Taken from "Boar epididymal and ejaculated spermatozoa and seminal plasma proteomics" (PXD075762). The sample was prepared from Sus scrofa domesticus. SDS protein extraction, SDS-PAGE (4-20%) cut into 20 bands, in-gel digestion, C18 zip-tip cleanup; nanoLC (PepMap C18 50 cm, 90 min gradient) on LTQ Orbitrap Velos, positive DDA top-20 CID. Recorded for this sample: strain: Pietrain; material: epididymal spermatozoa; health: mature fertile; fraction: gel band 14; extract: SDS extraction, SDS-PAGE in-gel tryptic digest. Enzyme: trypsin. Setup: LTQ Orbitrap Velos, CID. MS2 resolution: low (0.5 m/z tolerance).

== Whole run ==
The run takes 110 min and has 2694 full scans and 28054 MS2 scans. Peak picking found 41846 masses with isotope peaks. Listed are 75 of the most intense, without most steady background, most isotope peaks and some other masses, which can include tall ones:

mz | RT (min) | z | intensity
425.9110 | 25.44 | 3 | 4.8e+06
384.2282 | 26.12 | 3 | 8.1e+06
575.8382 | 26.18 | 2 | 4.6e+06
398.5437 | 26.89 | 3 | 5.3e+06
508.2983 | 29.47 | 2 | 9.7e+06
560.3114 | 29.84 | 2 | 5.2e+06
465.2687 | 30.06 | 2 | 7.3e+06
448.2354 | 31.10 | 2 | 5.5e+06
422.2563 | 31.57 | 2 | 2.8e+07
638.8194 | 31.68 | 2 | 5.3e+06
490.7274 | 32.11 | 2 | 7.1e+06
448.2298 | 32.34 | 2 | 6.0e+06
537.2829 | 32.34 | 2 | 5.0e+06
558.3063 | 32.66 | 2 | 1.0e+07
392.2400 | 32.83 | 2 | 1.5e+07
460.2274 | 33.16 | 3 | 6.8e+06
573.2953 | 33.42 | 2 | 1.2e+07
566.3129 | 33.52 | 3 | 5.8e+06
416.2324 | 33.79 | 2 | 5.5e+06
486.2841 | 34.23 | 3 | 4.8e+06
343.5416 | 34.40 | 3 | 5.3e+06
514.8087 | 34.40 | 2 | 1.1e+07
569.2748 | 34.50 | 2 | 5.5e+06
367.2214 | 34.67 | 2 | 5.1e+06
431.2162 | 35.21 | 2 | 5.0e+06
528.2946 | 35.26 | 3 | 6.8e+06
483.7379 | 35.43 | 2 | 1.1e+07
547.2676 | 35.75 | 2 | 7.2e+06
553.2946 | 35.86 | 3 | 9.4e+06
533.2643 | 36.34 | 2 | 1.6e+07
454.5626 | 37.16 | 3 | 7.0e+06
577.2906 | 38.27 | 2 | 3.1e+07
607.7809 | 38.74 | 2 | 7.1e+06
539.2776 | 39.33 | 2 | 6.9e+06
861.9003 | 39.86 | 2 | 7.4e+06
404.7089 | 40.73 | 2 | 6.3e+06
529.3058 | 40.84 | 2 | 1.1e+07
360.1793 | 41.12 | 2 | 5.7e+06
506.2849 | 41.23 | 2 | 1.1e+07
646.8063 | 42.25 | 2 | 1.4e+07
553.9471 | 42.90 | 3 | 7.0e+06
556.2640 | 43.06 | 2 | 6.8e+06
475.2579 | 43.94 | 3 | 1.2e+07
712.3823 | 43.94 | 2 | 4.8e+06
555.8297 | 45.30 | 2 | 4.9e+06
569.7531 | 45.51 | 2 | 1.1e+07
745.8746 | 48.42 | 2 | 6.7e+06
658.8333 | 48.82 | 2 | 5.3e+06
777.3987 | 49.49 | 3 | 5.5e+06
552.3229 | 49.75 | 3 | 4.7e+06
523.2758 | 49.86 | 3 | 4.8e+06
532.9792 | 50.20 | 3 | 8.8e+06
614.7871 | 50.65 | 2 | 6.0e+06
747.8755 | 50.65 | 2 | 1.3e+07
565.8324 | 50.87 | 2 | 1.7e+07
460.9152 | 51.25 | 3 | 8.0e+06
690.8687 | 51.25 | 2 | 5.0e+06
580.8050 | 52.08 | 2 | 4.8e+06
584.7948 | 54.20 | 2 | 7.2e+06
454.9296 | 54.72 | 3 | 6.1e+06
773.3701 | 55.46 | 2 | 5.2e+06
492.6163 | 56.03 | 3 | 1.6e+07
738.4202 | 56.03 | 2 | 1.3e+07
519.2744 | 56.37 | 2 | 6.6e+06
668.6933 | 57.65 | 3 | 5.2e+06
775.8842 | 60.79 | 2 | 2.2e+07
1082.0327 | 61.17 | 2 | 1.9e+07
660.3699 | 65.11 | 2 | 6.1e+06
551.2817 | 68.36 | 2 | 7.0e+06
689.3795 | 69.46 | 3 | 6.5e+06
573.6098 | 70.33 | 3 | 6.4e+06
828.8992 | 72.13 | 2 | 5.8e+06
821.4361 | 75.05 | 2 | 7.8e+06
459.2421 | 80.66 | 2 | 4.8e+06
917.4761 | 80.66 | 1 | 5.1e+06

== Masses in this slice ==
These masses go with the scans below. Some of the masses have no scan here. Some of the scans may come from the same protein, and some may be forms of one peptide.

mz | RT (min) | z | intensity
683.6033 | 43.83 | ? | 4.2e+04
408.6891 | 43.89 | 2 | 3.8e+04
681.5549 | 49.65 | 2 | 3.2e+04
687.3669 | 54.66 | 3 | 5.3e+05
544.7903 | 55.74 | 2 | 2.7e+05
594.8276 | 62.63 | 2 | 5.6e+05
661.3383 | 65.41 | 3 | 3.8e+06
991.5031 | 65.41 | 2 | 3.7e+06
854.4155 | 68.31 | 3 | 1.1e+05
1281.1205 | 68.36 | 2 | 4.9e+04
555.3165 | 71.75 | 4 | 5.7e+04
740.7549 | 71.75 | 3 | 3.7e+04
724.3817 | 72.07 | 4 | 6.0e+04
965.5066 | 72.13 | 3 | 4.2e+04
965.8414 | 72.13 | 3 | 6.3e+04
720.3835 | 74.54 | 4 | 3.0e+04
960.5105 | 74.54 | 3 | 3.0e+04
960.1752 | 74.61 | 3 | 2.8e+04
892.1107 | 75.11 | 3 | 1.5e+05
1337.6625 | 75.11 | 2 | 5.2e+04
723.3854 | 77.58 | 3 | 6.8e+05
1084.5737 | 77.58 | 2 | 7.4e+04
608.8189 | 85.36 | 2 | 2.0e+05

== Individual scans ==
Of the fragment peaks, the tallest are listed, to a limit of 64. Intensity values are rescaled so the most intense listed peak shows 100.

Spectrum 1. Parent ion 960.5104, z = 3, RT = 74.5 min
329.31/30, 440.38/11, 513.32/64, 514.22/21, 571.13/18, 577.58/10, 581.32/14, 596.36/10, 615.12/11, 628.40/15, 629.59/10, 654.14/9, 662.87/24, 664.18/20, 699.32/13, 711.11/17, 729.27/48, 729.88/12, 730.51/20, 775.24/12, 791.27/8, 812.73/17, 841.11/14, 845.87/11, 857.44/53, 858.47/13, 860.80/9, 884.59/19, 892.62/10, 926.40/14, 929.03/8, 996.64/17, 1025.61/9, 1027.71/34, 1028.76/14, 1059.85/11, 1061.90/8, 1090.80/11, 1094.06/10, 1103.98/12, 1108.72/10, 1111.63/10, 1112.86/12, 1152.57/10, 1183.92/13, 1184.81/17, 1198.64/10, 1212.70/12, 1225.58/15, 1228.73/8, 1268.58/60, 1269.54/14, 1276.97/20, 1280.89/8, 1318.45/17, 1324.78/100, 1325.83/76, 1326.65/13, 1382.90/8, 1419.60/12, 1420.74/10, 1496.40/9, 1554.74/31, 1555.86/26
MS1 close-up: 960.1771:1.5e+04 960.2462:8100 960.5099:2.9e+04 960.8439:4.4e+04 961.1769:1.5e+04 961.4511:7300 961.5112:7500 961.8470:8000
First choice: MLVSSEDVLHSWAVPSLGLKTDAIPGR via the M+1 peak 90%
From: Cytochrome c oxidase subunit 2 (MT-CO2, P50667)
Labelled peaks: 329.31 [y3]; 513.32 [y5]; 514.22 [y5+i]; 571.13 [y11²⁺]; 628.40 [y6]; 662.87 [y13²⁺]; 729.27 [y7]; 841.11 [y16²⁺]; 857.44 [y8]; 858.47 [y8+i]; 884.59 [y17²⁺]; 926.40 [b17²⁺]; 1027.71 [y10]; 1028.76 [y10+i]; 1111.63 [b10]; 1183.92 [b22²⁺]; 1198.64 [b11]; 1268.58 [y24²⁺]; 1324.78 [y13]; 1325.83 [y13+i]; 1554.74 [b14]; 1555.86 [b14+i]

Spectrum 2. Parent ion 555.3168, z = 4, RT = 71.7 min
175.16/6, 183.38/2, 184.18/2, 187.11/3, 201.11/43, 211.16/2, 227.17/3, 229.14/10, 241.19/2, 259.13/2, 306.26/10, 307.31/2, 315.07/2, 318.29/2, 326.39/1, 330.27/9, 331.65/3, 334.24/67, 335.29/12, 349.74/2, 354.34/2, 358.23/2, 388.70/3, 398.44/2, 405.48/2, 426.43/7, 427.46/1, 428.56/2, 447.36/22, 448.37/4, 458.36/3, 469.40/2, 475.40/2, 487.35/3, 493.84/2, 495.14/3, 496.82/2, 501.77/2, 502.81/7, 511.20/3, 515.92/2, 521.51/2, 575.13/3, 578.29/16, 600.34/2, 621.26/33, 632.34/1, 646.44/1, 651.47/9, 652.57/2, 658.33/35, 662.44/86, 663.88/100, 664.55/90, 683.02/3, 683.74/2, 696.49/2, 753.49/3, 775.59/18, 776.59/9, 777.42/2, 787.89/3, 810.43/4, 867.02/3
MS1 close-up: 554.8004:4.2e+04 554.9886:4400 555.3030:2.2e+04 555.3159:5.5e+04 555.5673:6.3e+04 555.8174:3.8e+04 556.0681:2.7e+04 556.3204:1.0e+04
First choice: DIEEIIDELKAGKIPKPGPR 95%
From: NADH dehydrogenase [ubiquinone] flavoprotein 2, mitochondrial (NDUFV2, A0A287BG40)
Labelled peaks: 175.16 [y1]; 201.11 [a2]; 229.14 [b2]; 330.27 [a3]; 358.23 [b3]; 426.43 [y4]; 427.46 [y4+i]; 487.35 [b4]; 511.20 [y10²⁺]; 575.13 [y11²⁺]; 578.29 [y16³⁺]; 600.34 [b5]; 621.26 [y17³⁺]; 651.47 [y6]; 652.57 [y6+i]; 663.88 [b12²⁺]; 753.49 [y14²⁺]; 775.59 [b14-H2O²⁺]

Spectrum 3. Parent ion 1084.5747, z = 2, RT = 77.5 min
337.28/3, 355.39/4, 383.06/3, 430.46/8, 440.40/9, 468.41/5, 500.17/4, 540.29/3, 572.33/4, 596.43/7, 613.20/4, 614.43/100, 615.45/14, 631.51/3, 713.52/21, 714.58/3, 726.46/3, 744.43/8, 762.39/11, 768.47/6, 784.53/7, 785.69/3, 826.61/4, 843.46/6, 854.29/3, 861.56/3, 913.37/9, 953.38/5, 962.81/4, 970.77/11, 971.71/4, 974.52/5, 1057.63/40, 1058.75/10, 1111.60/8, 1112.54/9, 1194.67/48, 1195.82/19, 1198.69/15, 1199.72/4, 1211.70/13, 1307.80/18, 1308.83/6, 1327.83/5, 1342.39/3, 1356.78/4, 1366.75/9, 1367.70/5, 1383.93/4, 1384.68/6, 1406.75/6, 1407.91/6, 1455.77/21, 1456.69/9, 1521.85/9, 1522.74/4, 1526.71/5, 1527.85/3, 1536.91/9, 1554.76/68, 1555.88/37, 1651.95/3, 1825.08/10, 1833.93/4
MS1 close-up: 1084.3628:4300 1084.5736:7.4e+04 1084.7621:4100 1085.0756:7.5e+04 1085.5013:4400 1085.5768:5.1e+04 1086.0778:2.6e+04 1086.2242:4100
First choice: MLVSSEDVLHSWAVPSLGLK 99%
From: Cytochrome c oxidase subunit 2 (MT-CO2, P50667)
Labelled peaks: 430.46 [y4]; 596.43 [y6-H2O]; 614.43 [y6]; 615.45 [y6+i]; 713.52 [y7]; 714.58 [y7+i]; 744.43 [b7-H2O]; 762.39 [b7]; 784.53 [y8]; 785.69 [y8+i]; 843.46 [b8-H2O]; 861.56 [b8]; 913.37 [y17²⁺]; 962.81 [y18²⁺]; 970.77 [y9]; 971.71 [y9+i]; 974.52 [b9]; 1057.63 [y10]; 1058.75 [y10+i]; 1111.60 [b10]; 1194.67 [y11]; 1195.82 [y11+i]; 1198.69 [b11]; 1199.72 [b11+i]; 1307.80 [y12]; 1308.83 [y12+i]; 1356.78 [a12]; 1366.75 [b12-H2O]; 1384.68 [b12]; 1406.75 [y13]; 1407.91 [y13+i]; 1455.77 [b13]; 1456.69 [b13+i]; 1521.85 [y14]; 1522.74 [y14+i]; 1536.91 [b14-H2O]; 1554.76 [b14]; 1555.88 [b14+i]; 1651.95 [b15]; 1825.08 [y17]; 1833.93 [b17-H2O]

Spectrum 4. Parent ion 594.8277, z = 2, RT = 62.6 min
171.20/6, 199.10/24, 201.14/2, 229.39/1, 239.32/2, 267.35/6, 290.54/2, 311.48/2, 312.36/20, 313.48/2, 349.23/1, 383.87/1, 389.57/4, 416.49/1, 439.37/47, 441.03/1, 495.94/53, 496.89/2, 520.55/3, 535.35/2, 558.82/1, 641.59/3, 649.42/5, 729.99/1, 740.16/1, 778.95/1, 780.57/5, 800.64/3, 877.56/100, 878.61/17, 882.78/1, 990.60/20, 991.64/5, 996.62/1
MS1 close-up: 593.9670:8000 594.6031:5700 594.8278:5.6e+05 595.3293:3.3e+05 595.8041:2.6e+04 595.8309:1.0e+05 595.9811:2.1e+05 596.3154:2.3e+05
First choice: VVLPMEMTIR 99%
From: Cytochrome c oxidase subunit 2 (MT-CO2, P50667)
Labelled peaks: 171.20 [a2]; 199.10 [b2]; 312.36 [b3]; 389.57 [y3]; 439.37 [y7²⁺]; 495.94 [y8²⁺]; 520.55 [y4]; 641.59 [a6]; 649.42 [y5]; 780.57 [y6]; 800.64 [b7]; 877.56 [y7]; 878.61 [y7+i]; 990.60 [y8]; 991.64 [y8+i]

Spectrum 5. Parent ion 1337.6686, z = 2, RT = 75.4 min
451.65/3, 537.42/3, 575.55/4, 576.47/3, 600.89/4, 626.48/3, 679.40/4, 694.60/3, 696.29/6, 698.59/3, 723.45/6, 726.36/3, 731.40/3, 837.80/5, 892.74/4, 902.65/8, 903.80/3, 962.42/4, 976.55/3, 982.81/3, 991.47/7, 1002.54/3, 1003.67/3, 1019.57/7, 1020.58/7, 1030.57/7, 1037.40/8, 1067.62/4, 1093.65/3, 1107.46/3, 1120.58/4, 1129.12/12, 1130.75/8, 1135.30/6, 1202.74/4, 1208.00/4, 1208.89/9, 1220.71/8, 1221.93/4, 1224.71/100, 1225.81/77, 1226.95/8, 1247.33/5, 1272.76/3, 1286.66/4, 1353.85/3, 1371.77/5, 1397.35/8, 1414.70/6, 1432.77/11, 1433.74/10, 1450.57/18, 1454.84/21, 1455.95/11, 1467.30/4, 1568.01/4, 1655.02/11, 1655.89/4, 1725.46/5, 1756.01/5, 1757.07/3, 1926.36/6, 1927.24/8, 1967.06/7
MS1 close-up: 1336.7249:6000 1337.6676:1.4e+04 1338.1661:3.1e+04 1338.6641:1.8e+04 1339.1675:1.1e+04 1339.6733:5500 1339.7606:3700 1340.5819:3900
First choice: FSC(+57.02)EPAGGLTSLTEPPKGPGFGVQAGL 90%
From: NADH dehydrogenase [ubiquinone] flavoprotein 2, mitochondrial (NDUFV2, A0A287BG40)
Labelled peaks: 902.65 [y10]; 903.80 [y10+i]; 1002.54 [b10-H2O]; 1030.57 [y11]; 1107.46 [b11]; 1202.74 [b12-H2O]; 1220.71 [b12]; 1224.71 [y13]; 1225.81 [y13+i]; 1353.85 [y14]; 1432.77 [b14-H2O]; 1433.74 [b14-H2O+i]; 1450.57 [b14]; 1454.84 [y15]; 1455.95 [y15+i]; 1568.01 [y16]; 1655.02 [y17]; 1655.89 [y17+i]; 1967.06 [b20-NH3]

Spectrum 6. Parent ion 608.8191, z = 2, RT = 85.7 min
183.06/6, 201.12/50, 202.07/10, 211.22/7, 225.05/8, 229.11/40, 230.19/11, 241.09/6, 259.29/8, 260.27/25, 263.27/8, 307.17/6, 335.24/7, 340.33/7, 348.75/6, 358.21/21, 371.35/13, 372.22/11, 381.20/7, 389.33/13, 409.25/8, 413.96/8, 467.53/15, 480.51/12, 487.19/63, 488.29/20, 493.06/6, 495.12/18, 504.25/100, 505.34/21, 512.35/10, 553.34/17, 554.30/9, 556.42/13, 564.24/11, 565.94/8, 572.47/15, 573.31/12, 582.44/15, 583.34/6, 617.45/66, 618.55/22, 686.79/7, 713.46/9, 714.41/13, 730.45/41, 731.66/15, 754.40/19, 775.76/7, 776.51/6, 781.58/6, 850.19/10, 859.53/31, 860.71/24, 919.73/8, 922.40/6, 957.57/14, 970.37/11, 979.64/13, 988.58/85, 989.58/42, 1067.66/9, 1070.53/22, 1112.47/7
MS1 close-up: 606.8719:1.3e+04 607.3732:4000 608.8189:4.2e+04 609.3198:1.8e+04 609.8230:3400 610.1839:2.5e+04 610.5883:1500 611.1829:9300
Against scan 2, this peptide measures about 1001.61 Da lighter. Shared peaks include that scan's b2, b3 and b4.
First choice: DIEEIIDELK 99%
From: NADH dehydrogenase [ubiquinone] flavoprotein 2, mitochondrial (NDUFV2, A0A287BG40)
Labelled peaks: 201.12 [a2]; 211.22 [b2-H2O]; 229.11 [b2]; 260.27 [y2]; 340.33 [b3-H2O]; 358.21 [b3]; 371.35 [y3-H2O]; 389.33 [y3]; 487.19 [b4]; 488.29 [b4+i]; 504.25 [y4]; 505.34 [y4+i]; 617.45 [y5]; 618.55 [y5+i]; 713.46 [b6]; 730.45 [y6]; 859.53 [y7]; 957.57 [b8]; 988.58 [y8]; 989.58 [y8+i]; 1070.53 [b9]

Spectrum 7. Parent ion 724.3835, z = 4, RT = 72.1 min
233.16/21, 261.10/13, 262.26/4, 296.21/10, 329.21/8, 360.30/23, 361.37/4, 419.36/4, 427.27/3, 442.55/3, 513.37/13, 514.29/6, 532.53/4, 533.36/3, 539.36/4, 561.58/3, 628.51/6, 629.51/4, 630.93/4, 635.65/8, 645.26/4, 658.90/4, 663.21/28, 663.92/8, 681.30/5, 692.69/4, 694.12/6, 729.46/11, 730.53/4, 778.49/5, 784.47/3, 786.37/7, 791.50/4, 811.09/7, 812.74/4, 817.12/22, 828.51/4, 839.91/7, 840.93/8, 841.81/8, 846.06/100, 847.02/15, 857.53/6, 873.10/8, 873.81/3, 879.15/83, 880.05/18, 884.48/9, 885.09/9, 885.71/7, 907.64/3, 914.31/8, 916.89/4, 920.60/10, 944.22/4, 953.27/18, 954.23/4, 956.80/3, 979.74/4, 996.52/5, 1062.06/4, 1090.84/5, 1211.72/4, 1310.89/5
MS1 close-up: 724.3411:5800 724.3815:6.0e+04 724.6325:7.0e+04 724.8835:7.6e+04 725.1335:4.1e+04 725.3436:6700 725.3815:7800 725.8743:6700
First choice: M(+15.99)LVSSEDVLHSWAVPSLGLKTDAIPGR 99%
From: Cytochrome c oxidase subunit 2 (MT-CO2, P50667)
Labelled peaks: 233.16 [a2]; 261.10 [b2]; 329.21 [y3]; 360.30 [b3]; 361.37 [b3+i]; 513.37 [y5]; 628.51 [y6]; 645.26 [b6-H2O]; 663.21 [y13²⁺ or b6]; 729.46 [y7]; 730.53 [y7+i]; 778.49 [b7]; 817.12 [y23³⁺]; 840.93 [y16²⁺]; 846.06 [y24³⁺]; 857.53 [y8]; 879.15 [y25³⁺]; 884.48 [y17²⁺]; 953.27 [y18²⁺]

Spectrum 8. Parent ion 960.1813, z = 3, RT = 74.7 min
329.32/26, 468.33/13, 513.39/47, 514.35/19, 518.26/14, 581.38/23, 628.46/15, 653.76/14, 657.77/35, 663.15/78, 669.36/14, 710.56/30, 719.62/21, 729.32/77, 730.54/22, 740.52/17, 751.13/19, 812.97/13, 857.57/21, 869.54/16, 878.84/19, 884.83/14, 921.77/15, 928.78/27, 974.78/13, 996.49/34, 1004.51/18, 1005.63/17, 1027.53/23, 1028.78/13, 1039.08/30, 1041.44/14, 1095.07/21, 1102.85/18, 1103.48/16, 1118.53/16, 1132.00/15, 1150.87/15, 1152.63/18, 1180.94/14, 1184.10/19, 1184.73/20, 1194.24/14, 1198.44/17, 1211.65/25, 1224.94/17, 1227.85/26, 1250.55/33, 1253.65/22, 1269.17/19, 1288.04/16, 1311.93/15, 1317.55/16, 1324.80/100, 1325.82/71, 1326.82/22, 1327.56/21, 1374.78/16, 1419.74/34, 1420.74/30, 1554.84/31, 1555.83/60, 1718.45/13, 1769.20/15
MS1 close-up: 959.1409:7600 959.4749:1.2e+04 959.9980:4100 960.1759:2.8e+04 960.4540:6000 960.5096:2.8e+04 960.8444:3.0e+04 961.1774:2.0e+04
Relative to scan 7, the neutral mass is about 15.98 Da lighter. Recurring here: scan 7's y3, y5, y6, y7, y8 and y17²⁺.
First choice: MLVSSEDVLHSWAVPSLGLKTDAIPGR 90%
From: Cytochrome c oxidase subunit 2 (MT-CO2, P50667)
Labelled peaks: 329.32 [y3]; 513.39 [y5]; 514.35 [y5+i]; 518.26 [b5]; 628.46 [y6]; 663.15 [y13²⁺]; 719.62 [b13-H2O²⁺]; 729.32 [y7]; 751.13 [b21³⁺]; 857.57 [y8]; 884.83 [y17²⁺]; 1027.53 [y10]; 1184.10 [b22²⁺]; 1224.94 [y23²⁺]; 1227.85 [y12]; 1324.80 [y13]; 1325.82 [y13+i]; 1554.84 [b14]

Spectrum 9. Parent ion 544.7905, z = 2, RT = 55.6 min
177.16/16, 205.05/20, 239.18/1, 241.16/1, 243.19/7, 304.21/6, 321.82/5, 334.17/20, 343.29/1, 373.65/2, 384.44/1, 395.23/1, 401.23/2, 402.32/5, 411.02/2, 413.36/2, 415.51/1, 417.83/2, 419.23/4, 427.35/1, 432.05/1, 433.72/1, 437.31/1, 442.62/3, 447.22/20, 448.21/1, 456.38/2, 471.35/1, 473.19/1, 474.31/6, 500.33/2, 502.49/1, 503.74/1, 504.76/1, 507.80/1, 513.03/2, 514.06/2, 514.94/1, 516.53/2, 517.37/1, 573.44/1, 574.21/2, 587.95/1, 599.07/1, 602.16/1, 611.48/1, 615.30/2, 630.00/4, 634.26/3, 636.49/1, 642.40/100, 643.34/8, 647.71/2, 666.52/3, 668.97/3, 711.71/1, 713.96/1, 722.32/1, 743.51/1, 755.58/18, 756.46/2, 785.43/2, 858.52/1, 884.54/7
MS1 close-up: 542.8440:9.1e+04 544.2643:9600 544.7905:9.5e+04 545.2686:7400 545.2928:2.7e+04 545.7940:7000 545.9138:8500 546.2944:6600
First choice: GFELPAGIER 99%
From: FAM3 metabolism regulating signaling molecule B (FAM3B, A0A4X1TGY2)
Labelled peaks: 177.16 [a2]; 205.05 [b2]; 304.21 [y2]; 321.82 [y6²⁺]; 334.17 [b3]; 419.23 [a4]; 447.22 [b4]; 448.21 [b4+i]; 474.31 [y4]; 516.53 [y9²⁺]; 615.30 [b6]; 642.40 [y6]; 643.34 [y6+i]; 755.58 [y7]; 756.46 [y7+i]; 785.43 [b8]; 884.54 [y8]

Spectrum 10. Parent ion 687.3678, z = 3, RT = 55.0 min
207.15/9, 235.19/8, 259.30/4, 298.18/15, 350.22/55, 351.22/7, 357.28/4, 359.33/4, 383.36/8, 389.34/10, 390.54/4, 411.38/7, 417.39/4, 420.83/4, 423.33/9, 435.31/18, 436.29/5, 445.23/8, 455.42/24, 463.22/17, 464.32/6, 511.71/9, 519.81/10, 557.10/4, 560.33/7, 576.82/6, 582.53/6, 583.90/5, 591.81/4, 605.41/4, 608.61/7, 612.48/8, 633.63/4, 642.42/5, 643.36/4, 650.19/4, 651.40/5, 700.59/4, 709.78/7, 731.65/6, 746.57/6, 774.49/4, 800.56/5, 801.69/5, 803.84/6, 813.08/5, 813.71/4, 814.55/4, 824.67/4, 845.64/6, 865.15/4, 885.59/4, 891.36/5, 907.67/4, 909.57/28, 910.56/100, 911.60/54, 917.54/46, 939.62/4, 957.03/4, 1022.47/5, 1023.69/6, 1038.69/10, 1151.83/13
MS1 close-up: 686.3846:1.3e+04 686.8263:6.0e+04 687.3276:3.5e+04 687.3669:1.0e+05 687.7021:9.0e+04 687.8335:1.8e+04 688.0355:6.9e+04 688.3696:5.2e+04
First choice: LLEVDNRVVLPM(+15.99)EM(+15.99)TIR 60%
From: Cytochrome c oxidase subunit 2 (MT-CO2, P50667), if the peptide is right
Labelled peaks: 389.34 [y3]; 420.83 [b7²⁺]; 455.42 [b4]; 511.71 [y8²⁺ or b9-NH3²⁺]; 519.81 [b9²⁺]; 909.57 [y7]; 917.54 [y15²⁺]; 939.62 [b8]; 1038.69 [b9]; 1151.83 [b10]

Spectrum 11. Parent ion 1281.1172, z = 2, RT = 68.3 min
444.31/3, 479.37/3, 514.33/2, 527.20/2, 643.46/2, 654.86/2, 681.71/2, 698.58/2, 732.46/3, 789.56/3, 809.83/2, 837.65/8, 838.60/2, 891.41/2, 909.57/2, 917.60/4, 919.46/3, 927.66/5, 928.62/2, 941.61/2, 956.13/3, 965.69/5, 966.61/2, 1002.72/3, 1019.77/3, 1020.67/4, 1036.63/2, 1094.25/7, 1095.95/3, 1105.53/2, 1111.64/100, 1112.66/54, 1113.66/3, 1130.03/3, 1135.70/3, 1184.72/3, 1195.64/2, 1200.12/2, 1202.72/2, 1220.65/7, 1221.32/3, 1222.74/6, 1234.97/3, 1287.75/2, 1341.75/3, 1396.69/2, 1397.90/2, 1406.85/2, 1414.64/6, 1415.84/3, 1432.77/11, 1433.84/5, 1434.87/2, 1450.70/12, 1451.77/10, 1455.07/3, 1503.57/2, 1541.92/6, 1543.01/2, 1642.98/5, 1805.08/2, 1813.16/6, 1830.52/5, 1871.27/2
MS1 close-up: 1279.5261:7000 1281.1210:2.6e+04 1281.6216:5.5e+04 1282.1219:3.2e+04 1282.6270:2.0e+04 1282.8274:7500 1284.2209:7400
Compared with scan 5, the neutral mass is about 113.10 Da lighter. Shared peaks include scan 5's b12 and b14. Moved by the same mass: that scan's y10 to 789.56 (y9 here), y11 to 917.60 (y10 here), y13 to 1111.64 (y12 here), y15 to 1341.75 (y14 here), y17 to 1541.92 (y16 here).
First choice: FSC(+57.02)EPAGGLTSLTEPPKGPGFGVQAG 90%
From: NADH dehydrogenase [ubiquinone] flavoprotein 2, mitochondrial (NDUFV2, A0A287BG40)
Labelled peaks: 732.46 [y8]; 789.56 [y9]; 891.41 [a9]; 917.60 [y10]; 919.46 [b9]; 1019.77 [y22²⁺]; 1020.67 [b10]; 1111.64 [y12]; 1112.66 [y12+i]; 1202.72 [b12-H2O]; 1220.65 [b12]; 1222.74 [y13-H2O]; 1341.75 [y14]; 1432.77 [b14-H2O]; 1433.84 [b14-H2O+i]; 1450.70 [b14]; 1451.77 [b14+i]; 1541.92 [y16]; 1543.01 [y16+i]; 1642.98 [y17]; 1813.16 [y19]

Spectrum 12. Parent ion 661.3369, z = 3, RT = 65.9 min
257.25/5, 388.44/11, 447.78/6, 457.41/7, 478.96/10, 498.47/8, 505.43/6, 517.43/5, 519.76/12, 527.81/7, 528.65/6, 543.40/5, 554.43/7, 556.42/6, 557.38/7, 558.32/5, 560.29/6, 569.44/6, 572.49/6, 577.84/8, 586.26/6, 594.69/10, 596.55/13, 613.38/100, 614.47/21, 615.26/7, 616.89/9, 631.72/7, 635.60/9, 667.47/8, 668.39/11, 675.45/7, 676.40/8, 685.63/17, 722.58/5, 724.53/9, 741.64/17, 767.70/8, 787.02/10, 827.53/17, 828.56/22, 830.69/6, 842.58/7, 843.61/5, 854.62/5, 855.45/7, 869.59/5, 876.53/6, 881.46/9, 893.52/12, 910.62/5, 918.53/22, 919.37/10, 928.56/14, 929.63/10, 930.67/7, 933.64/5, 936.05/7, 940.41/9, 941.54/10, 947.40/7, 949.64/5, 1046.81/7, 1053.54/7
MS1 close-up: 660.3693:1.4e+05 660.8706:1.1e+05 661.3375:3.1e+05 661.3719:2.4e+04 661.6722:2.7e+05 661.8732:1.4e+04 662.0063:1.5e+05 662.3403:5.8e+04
First choice: VMYAFC(+57.02)RVKDPNSGLPK 99%
From: Drebrin-like protein (A0A8D0QNV0)
Labelled peaks: 527.81 [y10²⁺]; 741.64 [b12²⁺]; 827.53 [y8]; 876.53 [y15²⁺]; 918.53 [b16²⁺]; 928.56 [b7]; 929.63 [b7+i]

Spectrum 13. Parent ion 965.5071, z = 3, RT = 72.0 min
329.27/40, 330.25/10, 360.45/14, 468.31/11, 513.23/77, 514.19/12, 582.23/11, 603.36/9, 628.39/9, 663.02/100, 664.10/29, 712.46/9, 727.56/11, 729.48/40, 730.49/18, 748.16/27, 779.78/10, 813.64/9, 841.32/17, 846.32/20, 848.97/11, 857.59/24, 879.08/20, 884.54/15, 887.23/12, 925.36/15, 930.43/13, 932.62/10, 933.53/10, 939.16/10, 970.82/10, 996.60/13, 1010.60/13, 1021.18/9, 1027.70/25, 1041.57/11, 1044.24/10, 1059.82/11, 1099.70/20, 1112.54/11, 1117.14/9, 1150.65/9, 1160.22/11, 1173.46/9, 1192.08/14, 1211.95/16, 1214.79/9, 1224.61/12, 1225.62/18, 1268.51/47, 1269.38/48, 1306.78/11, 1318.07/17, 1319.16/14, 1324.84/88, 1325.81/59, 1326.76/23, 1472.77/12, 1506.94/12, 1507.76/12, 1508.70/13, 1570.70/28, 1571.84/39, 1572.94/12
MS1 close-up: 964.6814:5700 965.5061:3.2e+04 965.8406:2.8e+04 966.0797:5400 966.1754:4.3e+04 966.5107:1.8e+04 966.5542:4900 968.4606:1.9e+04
The same neutral mass as scan 7, at another charge and at about the same time. Shared peaks include scan 7's y3, y5, y6, y7, y8, y16²⁺, y17²⁺ and y25³⁺.
First choice: M(+15.99)LVSSEDVLHSWAVPSLGLKTDAIPGR 98%
From: Cytochrome c oxidase subunit 2 (MT-CO2, P50667)
Labelled peaks: 329.27 [y3]; 513.23 [y5]; 514.19 [y5+i]; 628.39 [y6]; 663.02 [y13²⁺]; 712.46 [y14²⁺ or y7-NH3]; 727.56 [b13-H2O²⁺]; 729.48 [y7]; 730.49 [y7+i]; 748.16 [y15²⁺]; 841.32 [y16²⁺]; 857.59 [y8]; 879.08 [y25³⁺]; 884.54 [y17²⁺]; 1010.60 [y10-NH3 or b19-H2O²⁺]; 1027.70 [y10]; 1214.79 [b11]; 1224.61 [y23²⁺]; 1268.51 [y24²⁺]; 1306.78 [y13-H2O]; 1318.07 [y25²⁺]; 1324.84 [y13]; 1325.81 [y13+i]; 1570.70 [b14]

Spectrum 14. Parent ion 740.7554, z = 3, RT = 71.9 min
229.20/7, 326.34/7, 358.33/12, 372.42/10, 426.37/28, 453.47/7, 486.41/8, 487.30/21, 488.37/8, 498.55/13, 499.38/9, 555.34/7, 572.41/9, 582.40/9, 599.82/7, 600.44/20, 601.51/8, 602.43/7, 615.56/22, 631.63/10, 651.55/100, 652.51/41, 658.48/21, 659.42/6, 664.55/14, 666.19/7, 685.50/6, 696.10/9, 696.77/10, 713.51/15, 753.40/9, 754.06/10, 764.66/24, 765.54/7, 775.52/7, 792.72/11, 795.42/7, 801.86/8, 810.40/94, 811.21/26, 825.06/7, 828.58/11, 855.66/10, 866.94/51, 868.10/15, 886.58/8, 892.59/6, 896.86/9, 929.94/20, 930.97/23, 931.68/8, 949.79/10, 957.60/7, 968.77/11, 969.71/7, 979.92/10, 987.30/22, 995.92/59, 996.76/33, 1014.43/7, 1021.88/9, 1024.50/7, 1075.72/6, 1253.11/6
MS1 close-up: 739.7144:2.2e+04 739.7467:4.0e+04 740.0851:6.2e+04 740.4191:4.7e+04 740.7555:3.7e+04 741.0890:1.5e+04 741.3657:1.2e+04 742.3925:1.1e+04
First choice: DIEEIIDELKAGKIPKPGPR via the M+2 peak 99%
From: NADH dehydrogenase [ubiquinone] flavoprotein 2, mitochondrial (NDUFV2, A0A287BG40)
Labelled peaks: 229.20 [b2]; 326.34 [y6²⁺]; 358.33 [b3]; 426.37 [y4]; 487.30 [b4]; 488.37 [b4+i]; 572.41 [a5 or y16-H2O³⁺]; 582.40 [b5-H2O]; 599.82 [b10²⁺]; 600.44 [b5]; 601.51 [b5+i]; 631.63 [y12²⁺]; 651.55 [y6]; 652.51 [y6+i]; 685.50 [a6]; 696.10 [y13²⁺]; 713.51 [b6]; 753.40 [y14²⁺]; 764.66 [y7]; 765.54 [y7+i]; 775.52 [b14-H2O²⁺]; 810.40 [y15²⁺]; 828.58 [b7]; 866.94 [y16²⁺]; 892.59 [y8]; 949.79 [y9]; 957.60 [b8]; 995.92 [y18²⁺]

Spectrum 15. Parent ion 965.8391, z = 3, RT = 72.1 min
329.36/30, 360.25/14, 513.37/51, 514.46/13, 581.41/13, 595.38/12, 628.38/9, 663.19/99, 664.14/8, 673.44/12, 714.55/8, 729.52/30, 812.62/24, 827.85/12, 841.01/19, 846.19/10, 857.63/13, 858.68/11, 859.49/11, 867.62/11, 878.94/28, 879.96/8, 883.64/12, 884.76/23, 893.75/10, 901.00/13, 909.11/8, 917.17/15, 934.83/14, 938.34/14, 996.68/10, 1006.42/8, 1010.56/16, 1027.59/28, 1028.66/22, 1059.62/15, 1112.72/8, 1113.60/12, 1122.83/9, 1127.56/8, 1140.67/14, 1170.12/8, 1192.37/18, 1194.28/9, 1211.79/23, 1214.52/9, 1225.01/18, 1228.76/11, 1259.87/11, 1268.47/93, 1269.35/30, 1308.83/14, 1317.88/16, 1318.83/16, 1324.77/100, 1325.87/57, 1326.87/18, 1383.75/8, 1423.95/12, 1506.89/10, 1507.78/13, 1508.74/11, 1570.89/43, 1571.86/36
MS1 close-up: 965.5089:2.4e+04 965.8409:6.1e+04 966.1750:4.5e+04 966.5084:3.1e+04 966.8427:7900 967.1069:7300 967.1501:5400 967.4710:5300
First choice: M(+15.99)LVSSEDVLHSWAVPSLGLKTDAIPGR via the M+1 peak 98%
From: Cytochrome c oxidase subunit 2 (MT-CO2, P50667)
Labelled peaks: 329.36 [y3]; 360.25 [b3]; 513.37 [y5]; 514.46 [y5+i]; 628.38 [y6]; 663.19 [y13²⁺ or b6]; 729.52 [y7]; 841.01 [y16²⁺]; 846.19 [y24³⁺]; 857.63 [y8]; 859.49 [b8-H2O]; 884.76 [y17²⁺]; 934.83 [b17²⁺]; 1010.56 [y10-NH3 or b19-H2O²⁺]; 1027.59 [y10]; 1028.66 [y10+i]; 1127.56 [b10]; 1140.67 [y11]; 1214.52 [b11]; 1225.01 [y23²⁺]; 1268.47 [y24²⁺]; 1317.88 [y25²⁺]; 1324.77 [y13]; 1325.87 [y13+i]; 1383.75 [b12-NH3]; 1423.95 [y14]; 1570.89 [b14]; 1571.86 [b14+i]

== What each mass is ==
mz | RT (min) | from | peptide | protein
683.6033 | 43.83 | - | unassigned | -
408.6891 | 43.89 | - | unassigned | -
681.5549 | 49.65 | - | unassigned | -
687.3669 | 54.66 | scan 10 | LLEVDNRVVLPM(+15.99)EM(+15.99)TIR (uncertain) | MT-CO2, if the peptide is right
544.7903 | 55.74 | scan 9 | GFELPAGIER | FAM3B
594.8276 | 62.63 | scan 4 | VVLPMEMTIR | MT-CO2
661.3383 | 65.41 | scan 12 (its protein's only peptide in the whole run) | VMYAFC(+57.02)RVKDPNSGLPK | Drebrin-like protein (A0A8D0QNV0) (rests on one peptide)
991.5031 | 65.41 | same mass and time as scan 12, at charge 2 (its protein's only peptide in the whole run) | VMYAFC(+57.02)RVKDPNSGLPK | Drebrin-like protein (A0A8D0QNV0) (rests on one peptide)
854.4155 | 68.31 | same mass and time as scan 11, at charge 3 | FSC(+57.02)EPAGGLTSLTEPPKGPGFGVQAG | NDUFV2
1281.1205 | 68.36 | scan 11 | FSC(+57.02)EPAGGLTSLTEPPKGPGFGVQAG | NDUFV2
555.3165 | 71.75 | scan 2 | DIEEIIDELKAGKIPKPGPR | NDUFV2
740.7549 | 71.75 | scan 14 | DIEEIIDELKAGKIPKPGPR via the M+2 peak | NDUFV2
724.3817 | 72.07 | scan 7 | M(+15.99)LVSSEDVLHSWAVPSLGLKTDAIPGR | MT-CO2
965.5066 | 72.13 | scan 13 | M(+15.99)LVSSEDVLHSWAVPSLGLKTDAIPGR | MT-CO2
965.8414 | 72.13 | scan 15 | M(+15.99)LVSSEDVLHSWAVPSLGLKTDAIPGR via the M+1 peak | MT-CO2
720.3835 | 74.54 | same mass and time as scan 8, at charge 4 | MLVSSEDVLHSWAVPSLGLKTDAIPGR | MT-CO2
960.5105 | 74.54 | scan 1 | MLVSSEDVLHSWAVPSLGLKTDAIPGR via the M+1 peak | MT-CO2
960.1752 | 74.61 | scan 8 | MLVSSEDVLHSWAVPSLGLKTDAIPGR | MT-CO2
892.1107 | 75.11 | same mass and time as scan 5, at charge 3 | FSC(+57.02)EPAGGLTSLTEPPKGPGFGVQAGL | NDUFV2
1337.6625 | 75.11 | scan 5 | FSC(+57.02)EPAGGLTSLTEPPKGPGFGVQAGL | NDUFV2
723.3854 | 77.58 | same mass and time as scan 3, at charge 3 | MLVSSEDVLHSWAVPSLGLK | MT-CO2
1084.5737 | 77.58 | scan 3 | MLVSSEDVLHSWAVPSLGLK | MT-CO2
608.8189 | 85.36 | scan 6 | DIEEIIDELK | NDUFV2

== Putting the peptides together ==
- Scans 1, 3, 4, 7, 8, 13 and 15: 3 peptides of Cytochrome c oxidase subunit 2 (MT-CO2, P50667). These scans cover residues 142-178 of its 228 residues. Scan 10 may belong here too.
- Scans 2, 5, 6, 11 and 14: 4 peptides of NADH dehydrogenase [ubiquinone] flavoprotein 2, mitochondrial (NDUFV2, A0A287BG40). These scans cover residues 200-219 and 223-249 of its 249 residues.